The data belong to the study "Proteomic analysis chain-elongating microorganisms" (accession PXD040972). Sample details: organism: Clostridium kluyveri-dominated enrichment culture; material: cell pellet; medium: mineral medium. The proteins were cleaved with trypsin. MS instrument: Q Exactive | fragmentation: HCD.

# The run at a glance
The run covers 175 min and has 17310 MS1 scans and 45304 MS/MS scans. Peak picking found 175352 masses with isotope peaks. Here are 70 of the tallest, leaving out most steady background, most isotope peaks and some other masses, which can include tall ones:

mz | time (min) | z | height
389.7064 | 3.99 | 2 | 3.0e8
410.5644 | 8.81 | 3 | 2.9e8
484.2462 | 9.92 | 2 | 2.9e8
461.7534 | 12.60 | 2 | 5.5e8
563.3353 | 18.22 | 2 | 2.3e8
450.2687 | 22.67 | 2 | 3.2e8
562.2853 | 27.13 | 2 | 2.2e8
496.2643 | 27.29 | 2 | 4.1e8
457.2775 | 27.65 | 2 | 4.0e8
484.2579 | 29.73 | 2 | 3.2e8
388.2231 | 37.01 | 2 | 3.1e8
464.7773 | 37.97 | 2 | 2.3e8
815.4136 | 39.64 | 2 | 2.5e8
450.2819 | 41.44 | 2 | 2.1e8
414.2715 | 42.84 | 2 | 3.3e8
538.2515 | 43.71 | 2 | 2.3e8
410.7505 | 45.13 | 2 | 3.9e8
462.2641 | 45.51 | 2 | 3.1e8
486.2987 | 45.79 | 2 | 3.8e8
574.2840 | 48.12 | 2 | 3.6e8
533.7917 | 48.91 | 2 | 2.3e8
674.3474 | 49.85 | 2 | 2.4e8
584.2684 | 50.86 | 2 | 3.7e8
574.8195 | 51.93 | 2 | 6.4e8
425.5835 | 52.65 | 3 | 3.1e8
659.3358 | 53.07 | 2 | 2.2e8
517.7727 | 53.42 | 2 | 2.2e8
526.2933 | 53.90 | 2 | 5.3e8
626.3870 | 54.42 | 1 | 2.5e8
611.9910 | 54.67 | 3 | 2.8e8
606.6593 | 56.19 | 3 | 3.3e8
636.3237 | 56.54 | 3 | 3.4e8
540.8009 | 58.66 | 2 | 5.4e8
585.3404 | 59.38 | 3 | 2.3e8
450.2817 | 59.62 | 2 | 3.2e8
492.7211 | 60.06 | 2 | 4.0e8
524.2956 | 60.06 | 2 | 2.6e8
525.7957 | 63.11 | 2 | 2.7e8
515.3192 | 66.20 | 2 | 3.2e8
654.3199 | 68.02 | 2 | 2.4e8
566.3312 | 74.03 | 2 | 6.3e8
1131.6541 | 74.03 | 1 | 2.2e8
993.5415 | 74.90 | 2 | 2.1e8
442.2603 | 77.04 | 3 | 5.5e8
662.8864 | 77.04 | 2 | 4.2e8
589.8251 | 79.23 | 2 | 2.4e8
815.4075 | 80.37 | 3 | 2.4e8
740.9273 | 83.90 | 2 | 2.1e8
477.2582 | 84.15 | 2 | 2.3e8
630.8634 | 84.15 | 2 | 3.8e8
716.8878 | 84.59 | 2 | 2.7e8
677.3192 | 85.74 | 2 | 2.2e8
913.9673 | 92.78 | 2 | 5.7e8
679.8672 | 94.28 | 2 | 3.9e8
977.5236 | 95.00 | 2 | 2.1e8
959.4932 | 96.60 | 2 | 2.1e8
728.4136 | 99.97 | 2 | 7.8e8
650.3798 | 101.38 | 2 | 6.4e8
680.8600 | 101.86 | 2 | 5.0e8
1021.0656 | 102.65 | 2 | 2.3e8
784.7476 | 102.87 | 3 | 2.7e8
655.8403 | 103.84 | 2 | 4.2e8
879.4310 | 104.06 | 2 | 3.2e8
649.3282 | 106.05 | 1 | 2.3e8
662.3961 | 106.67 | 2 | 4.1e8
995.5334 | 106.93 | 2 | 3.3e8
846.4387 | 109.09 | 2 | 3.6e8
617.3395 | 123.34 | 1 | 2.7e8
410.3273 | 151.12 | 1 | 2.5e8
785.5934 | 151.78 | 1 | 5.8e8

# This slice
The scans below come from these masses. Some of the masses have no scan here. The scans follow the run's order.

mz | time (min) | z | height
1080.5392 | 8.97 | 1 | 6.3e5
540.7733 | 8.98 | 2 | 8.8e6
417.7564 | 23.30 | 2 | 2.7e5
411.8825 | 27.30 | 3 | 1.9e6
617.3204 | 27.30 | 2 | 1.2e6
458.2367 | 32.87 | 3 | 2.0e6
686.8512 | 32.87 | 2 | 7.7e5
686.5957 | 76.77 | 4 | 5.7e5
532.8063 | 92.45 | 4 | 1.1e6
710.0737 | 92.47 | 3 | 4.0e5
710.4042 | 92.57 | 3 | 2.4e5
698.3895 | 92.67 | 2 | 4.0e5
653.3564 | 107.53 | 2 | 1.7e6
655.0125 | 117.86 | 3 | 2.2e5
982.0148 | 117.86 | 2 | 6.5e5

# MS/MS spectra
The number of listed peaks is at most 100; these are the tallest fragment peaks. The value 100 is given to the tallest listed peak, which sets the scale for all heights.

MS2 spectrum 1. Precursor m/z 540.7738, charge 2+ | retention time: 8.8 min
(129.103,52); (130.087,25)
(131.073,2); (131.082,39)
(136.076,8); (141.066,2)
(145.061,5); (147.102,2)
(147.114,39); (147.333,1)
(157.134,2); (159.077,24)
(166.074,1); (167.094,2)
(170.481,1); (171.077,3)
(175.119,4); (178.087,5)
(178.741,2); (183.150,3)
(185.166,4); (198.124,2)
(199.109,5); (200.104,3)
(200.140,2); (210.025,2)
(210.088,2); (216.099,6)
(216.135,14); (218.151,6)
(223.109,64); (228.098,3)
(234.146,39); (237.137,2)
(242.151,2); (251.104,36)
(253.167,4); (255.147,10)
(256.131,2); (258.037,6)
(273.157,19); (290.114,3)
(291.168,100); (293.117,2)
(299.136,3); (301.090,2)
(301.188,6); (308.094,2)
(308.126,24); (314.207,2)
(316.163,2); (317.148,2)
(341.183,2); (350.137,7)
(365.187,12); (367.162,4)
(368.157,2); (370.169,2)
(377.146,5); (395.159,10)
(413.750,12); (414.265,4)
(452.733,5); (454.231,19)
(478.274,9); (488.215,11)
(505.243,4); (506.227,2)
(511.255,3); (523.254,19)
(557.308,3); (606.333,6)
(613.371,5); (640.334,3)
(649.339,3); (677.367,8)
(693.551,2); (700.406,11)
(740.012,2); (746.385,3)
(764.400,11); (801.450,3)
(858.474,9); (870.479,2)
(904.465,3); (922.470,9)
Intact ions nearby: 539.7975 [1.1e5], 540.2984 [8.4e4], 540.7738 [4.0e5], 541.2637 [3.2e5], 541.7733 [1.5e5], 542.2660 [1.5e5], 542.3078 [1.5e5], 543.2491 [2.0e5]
Ranking:
  SAGTSAQLM(ox)AK (confidence 99%)
Fragment annotation: 129.103 y1-H2O, 130.087 y1-NH3, 131.082 a2, 141.066 b2-H2O, 147.114 y1, 159.077 b2, 200.140 y2-H2O, 216.099 b3, 218.151 y2, 299.136 b4-H2O, 301.188 y3-CH4SO, 317.148 b4, 365.187 y3, 452.733 y9-H2O(2+), 478.274 y4, 606.333 y5, 613.371 y6-CH4SO, 677.367 y6, 700.406 y7-CH4SO, 746.385 y7-H2O, 764.400 y7, 801.450 y8-CH4SO, 858.474 y9-CH4SO, 904.465 y9-H2O, 922.470 y9

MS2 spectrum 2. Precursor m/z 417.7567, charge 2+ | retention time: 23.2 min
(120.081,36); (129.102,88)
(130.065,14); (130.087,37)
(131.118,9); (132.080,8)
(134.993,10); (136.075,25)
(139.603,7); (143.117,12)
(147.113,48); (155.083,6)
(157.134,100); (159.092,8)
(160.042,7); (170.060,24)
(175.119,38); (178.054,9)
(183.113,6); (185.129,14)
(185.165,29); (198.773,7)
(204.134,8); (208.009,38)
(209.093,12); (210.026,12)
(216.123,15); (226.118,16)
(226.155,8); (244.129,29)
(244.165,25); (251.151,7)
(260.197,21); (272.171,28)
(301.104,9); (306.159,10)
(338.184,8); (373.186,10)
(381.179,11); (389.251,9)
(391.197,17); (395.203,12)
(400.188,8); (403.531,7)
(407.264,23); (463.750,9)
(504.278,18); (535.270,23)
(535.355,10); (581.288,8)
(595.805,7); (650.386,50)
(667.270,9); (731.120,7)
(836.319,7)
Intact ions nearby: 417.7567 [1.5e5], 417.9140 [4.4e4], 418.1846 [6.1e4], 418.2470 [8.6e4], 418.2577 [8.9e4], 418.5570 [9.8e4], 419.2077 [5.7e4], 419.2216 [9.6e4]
Ranking:
  AIDKFIK (confidence 85%)
  something else (confidence 15%)
Fragment annotation: 120.081 F immonium, 129.102 y1-H2O, 130.087 y1-NH3, 147.113 y1, 157.134 a2, 185.129 b2, 260.197 y2, 391.197 int DKF, 407.264 y3, 504.278 int IDKF, 535.355 y4, 650.386 y5

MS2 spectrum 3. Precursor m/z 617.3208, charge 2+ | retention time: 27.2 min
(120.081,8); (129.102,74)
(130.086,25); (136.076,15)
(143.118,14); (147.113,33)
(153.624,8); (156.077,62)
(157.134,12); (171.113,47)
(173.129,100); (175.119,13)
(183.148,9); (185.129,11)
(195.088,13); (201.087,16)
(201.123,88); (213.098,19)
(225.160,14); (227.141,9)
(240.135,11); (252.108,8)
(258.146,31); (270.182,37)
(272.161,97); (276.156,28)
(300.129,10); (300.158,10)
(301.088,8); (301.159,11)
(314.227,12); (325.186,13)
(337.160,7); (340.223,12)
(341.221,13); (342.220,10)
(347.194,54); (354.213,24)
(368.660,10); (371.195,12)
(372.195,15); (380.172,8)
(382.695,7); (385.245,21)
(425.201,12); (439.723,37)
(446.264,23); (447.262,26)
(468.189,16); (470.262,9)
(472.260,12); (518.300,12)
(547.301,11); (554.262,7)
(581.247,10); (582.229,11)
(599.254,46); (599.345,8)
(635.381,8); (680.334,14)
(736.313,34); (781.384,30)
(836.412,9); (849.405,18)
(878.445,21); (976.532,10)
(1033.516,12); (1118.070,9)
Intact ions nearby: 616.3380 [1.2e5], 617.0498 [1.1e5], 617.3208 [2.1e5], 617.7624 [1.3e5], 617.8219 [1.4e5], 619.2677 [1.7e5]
Ranking:
  SLALLHNQGSGH (confidence 99%)
Fragment annotation: 156.077 y1, 173.129 a2, 195.088 y2-H2O, 201.123 b2, 213.098 y2, 272.161 b3, 300.129 y3, 368.660 y7(2+), 385.245 b4, 425.201 y8(2+), 468.189 y5-NH3, 581.247 y6-H2O, 582.229 y6-NH3, 599.254 y6, 635.381 b6, 736.313 y7, 1033.516 y10

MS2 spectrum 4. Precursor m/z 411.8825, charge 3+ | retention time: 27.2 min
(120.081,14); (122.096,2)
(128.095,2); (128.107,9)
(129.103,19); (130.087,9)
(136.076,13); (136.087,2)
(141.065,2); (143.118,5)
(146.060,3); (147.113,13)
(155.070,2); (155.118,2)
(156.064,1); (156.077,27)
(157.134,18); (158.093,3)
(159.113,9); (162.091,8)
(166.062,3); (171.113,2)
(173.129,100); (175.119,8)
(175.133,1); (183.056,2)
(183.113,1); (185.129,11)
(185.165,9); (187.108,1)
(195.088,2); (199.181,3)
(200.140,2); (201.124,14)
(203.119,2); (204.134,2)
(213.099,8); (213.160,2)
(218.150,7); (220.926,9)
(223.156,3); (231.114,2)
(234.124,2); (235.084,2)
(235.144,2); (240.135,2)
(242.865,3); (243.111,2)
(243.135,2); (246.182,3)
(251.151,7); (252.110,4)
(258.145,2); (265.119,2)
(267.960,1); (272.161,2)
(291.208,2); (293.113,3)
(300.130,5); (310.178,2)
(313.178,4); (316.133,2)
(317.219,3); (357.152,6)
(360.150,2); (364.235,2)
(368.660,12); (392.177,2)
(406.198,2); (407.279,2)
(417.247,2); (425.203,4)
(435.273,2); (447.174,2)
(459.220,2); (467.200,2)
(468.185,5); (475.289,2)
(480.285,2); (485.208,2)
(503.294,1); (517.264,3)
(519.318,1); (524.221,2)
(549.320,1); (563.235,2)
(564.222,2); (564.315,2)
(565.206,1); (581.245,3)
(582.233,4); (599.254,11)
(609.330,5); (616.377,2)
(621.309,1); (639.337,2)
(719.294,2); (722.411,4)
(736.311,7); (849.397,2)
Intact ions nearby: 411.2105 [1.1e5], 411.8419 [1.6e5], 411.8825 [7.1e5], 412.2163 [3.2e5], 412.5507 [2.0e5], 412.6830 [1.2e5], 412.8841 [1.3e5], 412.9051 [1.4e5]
Same neutral mass as scan 3, in a different charge state and at about the same time. Recurring here: scan 3's b3, y1, y2, y3, y6, y7, y7(2+) and y8(2+).
Ranking:
  SLALLHNQGSGH (confidence 99%)
Fragment annotation: 156.077 y1, 157.134 int LA-CO, 173.129 a2, 183.113 b2-H2O, 185.129 int LA, 195.088 y2-H2O, 201.124 b2, 213.099 y2, 223.156 int LH-CO, 243.111 y5(2+), 251.151 int LH, 252.110 int HN, 272.161 b3, 300.130 y3, 357.152 y4, 360.150 y7-NH3(2+), 364.235 int LLH, 368.660 y7(2+), 425.203 y8(2+), 435.273 int ALLH, 467.200 y5-H2O, 468.185 y5-NH3, 485.208 y5, 517.264 y10(2+), 581.245 y6-H2O, 582.233 y6-NH3, 599.254 y6, 719.294 y7-NH3, 736.311 y7, 849.397 y8

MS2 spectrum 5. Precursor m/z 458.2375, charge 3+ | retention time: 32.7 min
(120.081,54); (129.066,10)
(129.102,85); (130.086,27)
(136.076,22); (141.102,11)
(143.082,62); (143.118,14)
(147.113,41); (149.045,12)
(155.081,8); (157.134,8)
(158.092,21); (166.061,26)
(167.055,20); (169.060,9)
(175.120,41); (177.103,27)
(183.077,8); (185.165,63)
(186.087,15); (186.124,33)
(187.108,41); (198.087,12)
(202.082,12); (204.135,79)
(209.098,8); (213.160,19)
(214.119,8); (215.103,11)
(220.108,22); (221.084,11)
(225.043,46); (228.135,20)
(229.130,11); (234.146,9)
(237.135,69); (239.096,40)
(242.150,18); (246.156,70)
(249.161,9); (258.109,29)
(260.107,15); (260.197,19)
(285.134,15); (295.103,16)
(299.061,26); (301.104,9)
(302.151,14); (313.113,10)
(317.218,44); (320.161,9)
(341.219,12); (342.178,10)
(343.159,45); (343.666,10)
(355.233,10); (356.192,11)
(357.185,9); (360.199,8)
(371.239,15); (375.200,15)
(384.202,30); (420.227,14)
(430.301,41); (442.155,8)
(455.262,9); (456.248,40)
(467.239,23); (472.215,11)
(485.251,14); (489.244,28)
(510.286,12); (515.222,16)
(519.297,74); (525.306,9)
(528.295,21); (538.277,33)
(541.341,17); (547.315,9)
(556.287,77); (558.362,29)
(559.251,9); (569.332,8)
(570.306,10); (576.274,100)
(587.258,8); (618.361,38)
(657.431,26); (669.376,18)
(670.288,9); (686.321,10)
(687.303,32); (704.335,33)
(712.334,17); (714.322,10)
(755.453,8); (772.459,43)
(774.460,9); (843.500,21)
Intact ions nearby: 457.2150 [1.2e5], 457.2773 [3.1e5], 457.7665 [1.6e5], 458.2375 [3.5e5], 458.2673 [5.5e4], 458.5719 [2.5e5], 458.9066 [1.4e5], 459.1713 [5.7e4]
Ranking:
  VHFTAIQSNEAR (confidence 99%)
Fragment annotation: 120.081 F immonium, 158.092 y1-NH3, 175.120 y1, 229.130 y2-NH3, 237.135 b2, 246.156 y2, 302.151 int FTA-H2O, 320.161 int FTA, 343.666 y6-H2O(2+), 357.185 y3-H2O, 375.200 y3, 384.202 b3, 467.239 b4-H2O, 472.215 y4-NH3, 485.251 b4, 489.244 y4, 528.295 a5, 538.277 b5-H2O, 556.287 b5, 559.251 y5-NH3, 576.274 y5, 669.376 b6, 686.321 y6-H2O, 687.303 y6-NH3, 704.335 y6

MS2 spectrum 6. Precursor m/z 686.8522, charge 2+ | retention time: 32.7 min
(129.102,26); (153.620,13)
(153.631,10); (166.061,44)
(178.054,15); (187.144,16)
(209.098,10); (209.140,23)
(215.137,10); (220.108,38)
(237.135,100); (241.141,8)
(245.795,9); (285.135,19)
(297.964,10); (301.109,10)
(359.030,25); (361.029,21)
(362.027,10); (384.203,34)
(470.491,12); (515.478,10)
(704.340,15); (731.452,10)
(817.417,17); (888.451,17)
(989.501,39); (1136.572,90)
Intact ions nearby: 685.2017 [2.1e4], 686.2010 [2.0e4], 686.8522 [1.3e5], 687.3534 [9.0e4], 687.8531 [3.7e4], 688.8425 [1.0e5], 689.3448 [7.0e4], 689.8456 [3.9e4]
Ranking:
  VHFTAIQSNEAR (confidence 90%)
Fragment annotation: 209.140 a2, 237.135 b2, 285.135 int HF, 384.203 b3, 817.417 y7, 888.451 y8, 989.501 y9, 1136.572 y10

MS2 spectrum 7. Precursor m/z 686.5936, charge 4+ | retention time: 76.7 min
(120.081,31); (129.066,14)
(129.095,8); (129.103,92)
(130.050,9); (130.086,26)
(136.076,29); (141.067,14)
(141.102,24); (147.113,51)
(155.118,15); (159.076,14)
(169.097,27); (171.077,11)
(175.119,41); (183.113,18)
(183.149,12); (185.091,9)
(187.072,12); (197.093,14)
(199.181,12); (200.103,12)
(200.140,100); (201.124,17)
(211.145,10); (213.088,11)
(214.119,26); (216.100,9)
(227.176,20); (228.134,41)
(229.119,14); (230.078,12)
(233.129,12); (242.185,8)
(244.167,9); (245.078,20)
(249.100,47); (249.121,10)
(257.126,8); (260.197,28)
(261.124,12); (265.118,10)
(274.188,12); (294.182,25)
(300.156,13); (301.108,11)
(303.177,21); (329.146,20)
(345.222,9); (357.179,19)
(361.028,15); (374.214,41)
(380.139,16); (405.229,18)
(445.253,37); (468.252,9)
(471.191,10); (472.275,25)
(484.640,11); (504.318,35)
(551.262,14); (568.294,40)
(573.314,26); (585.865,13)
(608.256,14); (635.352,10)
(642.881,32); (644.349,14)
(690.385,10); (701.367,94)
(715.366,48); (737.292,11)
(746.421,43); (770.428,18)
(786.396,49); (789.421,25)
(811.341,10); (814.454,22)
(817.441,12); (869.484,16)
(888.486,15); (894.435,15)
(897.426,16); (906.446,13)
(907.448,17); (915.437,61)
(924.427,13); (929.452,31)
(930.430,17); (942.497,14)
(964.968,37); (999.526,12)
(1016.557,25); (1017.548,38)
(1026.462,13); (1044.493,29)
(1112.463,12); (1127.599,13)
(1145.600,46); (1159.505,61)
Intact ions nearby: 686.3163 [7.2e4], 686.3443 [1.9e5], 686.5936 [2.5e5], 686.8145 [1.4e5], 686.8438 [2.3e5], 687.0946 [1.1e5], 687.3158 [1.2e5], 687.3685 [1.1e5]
Ranking:
  VRTEFIPVESEHSSMGAAIGAQAAGAR as its M+1 isotope (confidence 90%)
Fragment annotation: 120.081 b2-NH3(2+), 175.119 y1, 303.177 y3, 374.214 y4, 445.253 y5, 468.252 b4-H2O, 573.314 y6, 644.349 y7, 701.367 y8, 746.421 b6, 814.454 y9, 929.452 b17(2+), 964.968 b18(2+)

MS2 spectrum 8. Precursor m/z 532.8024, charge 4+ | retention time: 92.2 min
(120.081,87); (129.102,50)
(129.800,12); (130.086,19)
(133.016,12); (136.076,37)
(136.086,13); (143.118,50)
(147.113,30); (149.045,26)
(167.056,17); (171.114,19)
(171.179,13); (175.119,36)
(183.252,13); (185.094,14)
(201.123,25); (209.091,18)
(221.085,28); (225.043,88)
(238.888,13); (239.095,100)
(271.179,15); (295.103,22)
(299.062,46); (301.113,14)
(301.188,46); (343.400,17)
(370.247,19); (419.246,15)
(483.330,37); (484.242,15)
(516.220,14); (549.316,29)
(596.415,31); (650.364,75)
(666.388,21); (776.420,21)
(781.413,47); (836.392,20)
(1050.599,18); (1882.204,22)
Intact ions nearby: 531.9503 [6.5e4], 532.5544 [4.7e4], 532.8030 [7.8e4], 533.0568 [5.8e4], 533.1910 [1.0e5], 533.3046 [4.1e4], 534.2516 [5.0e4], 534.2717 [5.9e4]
Ranking:
  KAGILLPEKEPMAVTNFIR as its M+1 isotope (confidence 90%)
Fragment annotation: 120.081 F immonium, 175.119 y1, 271.179 y2-NH3, 370.247 b4, 483.330 b5, 484.242 int PEKE, 549.316 y4, 596.415 b6, 650.364 y5

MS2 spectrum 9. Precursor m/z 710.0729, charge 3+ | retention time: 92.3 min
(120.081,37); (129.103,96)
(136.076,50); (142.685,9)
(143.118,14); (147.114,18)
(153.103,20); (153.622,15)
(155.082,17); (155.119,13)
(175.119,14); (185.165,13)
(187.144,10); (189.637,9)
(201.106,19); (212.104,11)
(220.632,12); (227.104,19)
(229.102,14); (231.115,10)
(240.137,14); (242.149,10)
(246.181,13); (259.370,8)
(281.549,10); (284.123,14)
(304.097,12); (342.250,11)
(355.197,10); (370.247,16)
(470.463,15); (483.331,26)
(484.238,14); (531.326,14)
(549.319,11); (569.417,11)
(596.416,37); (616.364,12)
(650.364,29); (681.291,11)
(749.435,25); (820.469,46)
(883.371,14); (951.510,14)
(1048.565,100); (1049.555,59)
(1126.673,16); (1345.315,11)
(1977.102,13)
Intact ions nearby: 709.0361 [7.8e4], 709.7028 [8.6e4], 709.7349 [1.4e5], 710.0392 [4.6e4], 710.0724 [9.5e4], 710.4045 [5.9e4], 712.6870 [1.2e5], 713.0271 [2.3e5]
Ranking:
  KAGILLPEKEPMAVTNFIR as its M+1 isotope (confidence 99%)
Fragment annotation: 120.081 b3-H2O(2+), 175.119 y1, 240.137 b3-NH3, 242.149 int AGI, 342.250 a4, 355.197 int PEK, 370.247 b4, 483.331 b5, 531.326 b10-H2O(2+), 549.319 y4, 596.416 b6, 650.364 y5, 749.435 y6, 820.469 y7, 951.510 y8, 1048.565 y9

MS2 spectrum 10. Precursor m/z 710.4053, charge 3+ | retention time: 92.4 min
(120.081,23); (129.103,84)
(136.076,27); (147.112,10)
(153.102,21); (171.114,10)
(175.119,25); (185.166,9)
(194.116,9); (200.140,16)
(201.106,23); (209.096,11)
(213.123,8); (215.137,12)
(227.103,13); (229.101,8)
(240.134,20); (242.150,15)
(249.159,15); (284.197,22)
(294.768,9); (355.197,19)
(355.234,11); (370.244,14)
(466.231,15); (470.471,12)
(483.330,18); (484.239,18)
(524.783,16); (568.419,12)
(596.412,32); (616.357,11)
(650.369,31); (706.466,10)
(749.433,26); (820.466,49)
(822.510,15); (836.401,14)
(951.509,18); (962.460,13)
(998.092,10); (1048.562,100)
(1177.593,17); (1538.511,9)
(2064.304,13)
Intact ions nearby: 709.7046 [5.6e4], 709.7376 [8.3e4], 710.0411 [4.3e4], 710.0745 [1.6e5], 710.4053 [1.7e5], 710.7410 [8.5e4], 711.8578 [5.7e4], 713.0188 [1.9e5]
Ranking:
  KAGILLPEKEPMAVTNFIR as its M+2 isotope (confidence 99%)
Fragment annotation: 120.081 b3-H2O(2+), 171.114 int GI, 175.119 y1, 200.140 b2, 201.106 int PM-CO, 227.103 int PE, 229.101 int PM, 240.134 b3-NH3, 242.150 int AGI, 284.197 int GIL, 355.197 int PEK, 355.234 int AGIL, 370.244 b4, 483.330 b5, 484.239 int PEKE, 524.783 y9(2+), 568.419 a6, 596.412 b6, 650.369 y5, 749.433 y6, 820.466 y7, 822.510 b8, 951.509 y8, 1048.562 y9, 1177.593 y10

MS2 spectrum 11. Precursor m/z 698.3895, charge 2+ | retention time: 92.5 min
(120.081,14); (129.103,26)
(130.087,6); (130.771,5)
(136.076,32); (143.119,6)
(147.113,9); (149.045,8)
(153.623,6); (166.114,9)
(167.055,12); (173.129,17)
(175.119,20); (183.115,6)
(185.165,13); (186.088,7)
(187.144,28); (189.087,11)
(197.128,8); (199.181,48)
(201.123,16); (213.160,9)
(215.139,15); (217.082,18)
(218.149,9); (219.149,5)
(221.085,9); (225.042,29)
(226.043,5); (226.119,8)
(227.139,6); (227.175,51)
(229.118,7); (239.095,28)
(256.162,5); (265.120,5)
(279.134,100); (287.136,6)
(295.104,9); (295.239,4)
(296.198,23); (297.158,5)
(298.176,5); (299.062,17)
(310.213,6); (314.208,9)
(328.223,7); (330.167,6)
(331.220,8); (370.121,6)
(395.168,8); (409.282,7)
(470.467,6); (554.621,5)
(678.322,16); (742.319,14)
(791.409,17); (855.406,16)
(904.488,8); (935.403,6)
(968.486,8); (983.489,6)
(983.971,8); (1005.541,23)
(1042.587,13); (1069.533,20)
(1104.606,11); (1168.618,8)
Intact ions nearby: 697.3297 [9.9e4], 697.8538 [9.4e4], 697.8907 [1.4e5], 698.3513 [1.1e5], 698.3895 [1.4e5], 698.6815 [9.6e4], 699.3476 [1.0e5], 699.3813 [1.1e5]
Ranking:
  ILVTLLYEM(ox)QR as its M+1 isotope (confidence 99%)
Fragment annotation: 136.076 Y immonium, 175.119 y1, 199.181 a2, 227.175 b2, 296.198 int LVT-H2O, 310.213 int TLL-H2O, 314.208 int LVT, 328.223 int TLL, 409.282 b4-H2O, 678.322 y5-CH4SO, 742.319 y5, 791.409 y6-CH4SO, 855.406 y6, 904.488 y7-CH4SO, 968.486 y7, 1005.541 y8-CH4SO, 1069.533 y8, 1104.606 y9-CH4SO, 1168.618 y9

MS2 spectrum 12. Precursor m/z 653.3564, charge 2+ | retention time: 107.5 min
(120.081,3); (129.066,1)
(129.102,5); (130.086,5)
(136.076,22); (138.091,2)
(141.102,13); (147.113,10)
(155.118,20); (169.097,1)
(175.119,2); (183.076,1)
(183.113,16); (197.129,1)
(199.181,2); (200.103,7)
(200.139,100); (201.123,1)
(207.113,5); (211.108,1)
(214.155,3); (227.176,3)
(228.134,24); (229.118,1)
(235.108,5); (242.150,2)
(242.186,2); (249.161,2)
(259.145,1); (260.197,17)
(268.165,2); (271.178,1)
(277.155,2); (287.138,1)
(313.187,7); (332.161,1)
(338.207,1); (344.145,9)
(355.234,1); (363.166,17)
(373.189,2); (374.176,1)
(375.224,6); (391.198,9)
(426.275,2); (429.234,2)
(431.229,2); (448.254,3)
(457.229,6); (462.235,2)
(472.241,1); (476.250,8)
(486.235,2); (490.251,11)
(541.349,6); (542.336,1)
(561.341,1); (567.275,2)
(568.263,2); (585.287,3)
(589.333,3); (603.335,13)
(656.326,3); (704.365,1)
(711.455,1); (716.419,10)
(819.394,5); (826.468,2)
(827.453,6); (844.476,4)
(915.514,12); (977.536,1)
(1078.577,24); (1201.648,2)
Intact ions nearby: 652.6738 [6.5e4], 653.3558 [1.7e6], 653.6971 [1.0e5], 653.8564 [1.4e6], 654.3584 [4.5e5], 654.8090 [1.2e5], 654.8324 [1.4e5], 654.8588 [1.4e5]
Ranking:
  NIYAQIIDDIK (confidence 99%)
Fragment annotation: 129.102 y1-H2O, 130.086 y1-NH3, 136.076 Y immonium, 147.113 y1, 199.181 int II-CO, 200.103 int AQ, 200.139 a2, 201.123 int ID-CO, 207.113 int YA-CO, 211.108 b2-NH3, 214.155 int QI-CO, 227.176 int II, 228.134 b2, 229.118 int ID, 235.108 int YA, 242.150 int QI, 242.186 y2-H2O, 249.161 int IY-CO, 260.197 y2, 277.155 int IY, 313.187 int AQI, 344.145 int IDD, 355.234 int QII, 363.166 int YAQ, 373.189 b3-H2O, 375.224 y3, 391.198 b3, 457.229 int IIDD, 462.235 b4, 472.241 y4-H2O, 476.250 int IYAQ, 490.251 y4, 603.335 y5, 716.419 y6, 826.468 y7-H2O, 827.453 y7-NH3, 844.476 y7, 915.514 y8, 1078.577 y9

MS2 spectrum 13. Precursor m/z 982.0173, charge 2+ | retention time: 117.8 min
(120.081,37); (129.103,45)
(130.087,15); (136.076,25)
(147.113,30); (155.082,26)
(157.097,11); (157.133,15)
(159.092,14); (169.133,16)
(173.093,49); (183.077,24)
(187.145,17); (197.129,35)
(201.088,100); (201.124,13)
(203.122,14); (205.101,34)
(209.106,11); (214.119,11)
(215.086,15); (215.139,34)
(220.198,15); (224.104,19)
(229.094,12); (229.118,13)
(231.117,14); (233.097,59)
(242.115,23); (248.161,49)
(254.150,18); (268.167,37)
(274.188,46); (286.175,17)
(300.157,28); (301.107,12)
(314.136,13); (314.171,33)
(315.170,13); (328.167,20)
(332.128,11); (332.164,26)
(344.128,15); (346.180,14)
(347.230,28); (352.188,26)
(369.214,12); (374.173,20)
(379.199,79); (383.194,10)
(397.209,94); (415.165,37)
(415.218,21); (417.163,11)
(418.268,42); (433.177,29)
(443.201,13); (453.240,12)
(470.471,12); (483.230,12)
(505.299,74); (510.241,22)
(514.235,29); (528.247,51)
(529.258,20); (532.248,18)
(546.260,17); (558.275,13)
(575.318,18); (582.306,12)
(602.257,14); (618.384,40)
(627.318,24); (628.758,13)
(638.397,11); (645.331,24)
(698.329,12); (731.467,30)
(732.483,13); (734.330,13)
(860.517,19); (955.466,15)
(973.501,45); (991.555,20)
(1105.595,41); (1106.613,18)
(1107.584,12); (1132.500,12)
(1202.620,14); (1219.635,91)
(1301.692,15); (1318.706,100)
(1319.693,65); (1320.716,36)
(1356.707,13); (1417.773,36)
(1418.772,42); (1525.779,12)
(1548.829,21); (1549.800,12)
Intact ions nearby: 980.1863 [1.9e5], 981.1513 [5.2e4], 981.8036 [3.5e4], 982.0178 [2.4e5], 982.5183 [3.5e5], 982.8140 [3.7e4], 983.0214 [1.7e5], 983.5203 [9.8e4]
Ranking:
  EAITMVVNNMELLSAVTK (confidence 99%)
Fragment annotation: 129.103 y1-H2O, 130.087 y1-NH3, 147.113 y1, 173.093 a2, 183.077 b2-H2O, 187.145 int IT-CO, 197.129 int IT-H2O, 201.088 b2, 201.124 int LS, 203.122 int MV-CO, 205.101 int TM-CO, 214.119 int VN, 215.086 int TM-H2O, 215.139 int IT, 229.094 int NN, 231.117 int MV, 233.097 int TM, 248.161 y2, 286.175 a3, 314.171 b3, 332.164 int TMV, 346.180 int ITM, 347.230 y3, 374.173 int MEL, 397.209 b4-H2O, 415.218 b4, 418.268 y4, 505.299 y5, 528.247 b5-H2O, 546.260 b5, 618.384 y6, 627.318 b6-H2O, 645.331 b6, 731.467 y7, 860.517 y8, 955.466 b9-NH3, 973.501 p-NH3(2+), 991.555 y9, 1105.595 y10, 1202.620 y11-NH3, 1219.635 y11, 1301.692 y12-NH3, 1318.706 y12, 1417.773 y13, 1418.772 y13 isotope, 1548.829 y14

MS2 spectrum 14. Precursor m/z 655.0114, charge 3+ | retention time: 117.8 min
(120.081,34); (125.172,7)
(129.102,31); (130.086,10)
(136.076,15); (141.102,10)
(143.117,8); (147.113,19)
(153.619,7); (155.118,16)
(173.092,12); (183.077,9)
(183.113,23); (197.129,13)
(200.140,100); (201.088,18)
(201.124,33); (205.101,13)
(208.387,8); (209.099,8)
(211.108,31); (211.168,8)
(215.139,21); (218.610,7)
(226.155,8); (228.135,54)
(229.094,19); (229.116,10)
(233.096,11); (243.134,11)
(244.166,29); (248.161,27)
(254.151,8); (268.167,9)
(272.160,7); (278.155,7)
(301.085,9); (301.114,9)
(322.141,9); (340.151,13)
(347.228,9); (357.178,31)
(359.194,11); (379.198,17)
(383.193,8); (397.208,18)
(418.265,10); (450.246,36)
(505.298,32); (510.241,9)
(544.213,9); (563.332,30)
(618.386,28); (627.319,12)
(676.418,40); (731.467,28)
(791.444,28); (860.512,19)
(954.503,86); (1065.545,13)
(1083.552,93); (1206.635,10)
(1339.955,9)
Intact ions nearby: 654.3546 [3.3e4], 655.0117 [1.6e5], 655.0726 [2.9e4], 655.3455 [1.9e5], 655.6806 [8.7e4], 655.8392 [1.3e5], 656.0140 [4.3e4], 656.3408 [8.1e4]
Same neutral mass as scan 13, in a different charge state and at about the same time. Shared peaks include that scan's y1, y2, y3, y4, y5, y6, y7 and y8.
Ranking:
  EAITMVVNNMELLSAVTK (confidence 99%)
Fragment annotation: 129.102 y1-H2O, 130.086 y1-NH3, 147.113 y1, 173.092 a2, 183.077 b2-H2O, 201.088 b2, 201.124 y4-NH3(2+), 248.161 y2, 254.151 int LSA-H2O, 272.160 int LSA, 347.228 y3, 359.194 int SAVT, 397.208 b4-H2O, 418.265 y4, 505.298 y5, 618.386 y6, 627.319 b6-H2O, 731.467 y7, 860.512 y8
Another precursor seems to contribute: NLEYDLIFAGR (2+), giving 228.135 b2, 357.178 b3, 450.246 y4, 563.332 y5, 676.418 y6, 791.444 y7, 954.503 y8, 1083.552 y9

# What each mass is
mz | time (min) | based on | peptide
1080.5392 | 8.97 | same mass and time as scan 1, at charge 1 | SAGTSAQLM(ox)AK
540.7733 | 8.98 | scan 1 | SAGTSAQLM(ox)AK
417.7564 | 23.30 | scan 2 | AIDKFIK
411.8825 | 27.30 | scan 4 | SLALLHNQGSGH
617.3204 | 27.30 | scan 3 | SLALLHNQGSGH
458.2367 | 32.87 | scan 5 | VHFTAIQSNEAR
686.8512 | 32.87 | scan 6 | VHFTAIQSNEAR
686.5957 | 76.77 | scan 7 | VRTEFIPVESEHSSMGAAIGAQAAGAR as its M+1 isotope
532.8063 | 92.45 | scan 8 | KAGILLPEKEPMAVTNFIR as its M+1 isotope
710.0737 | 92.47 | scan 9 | KAGILLPEKEPMAVTNFIR as its M+1 isotope
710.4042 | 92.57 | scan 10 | KAGILLPEKEPMAVTNFIR as its M+2 isotope
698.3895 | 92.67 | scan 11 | ILVTLLYEM(ox)QR as its M+1 isotope
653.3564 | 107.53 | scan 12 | NIYAQIIDDIK
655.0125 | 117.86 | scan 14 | EAITMVVNNMELLSAVTK
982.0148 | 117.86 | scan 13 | EAITMVVNNMELLSAVTK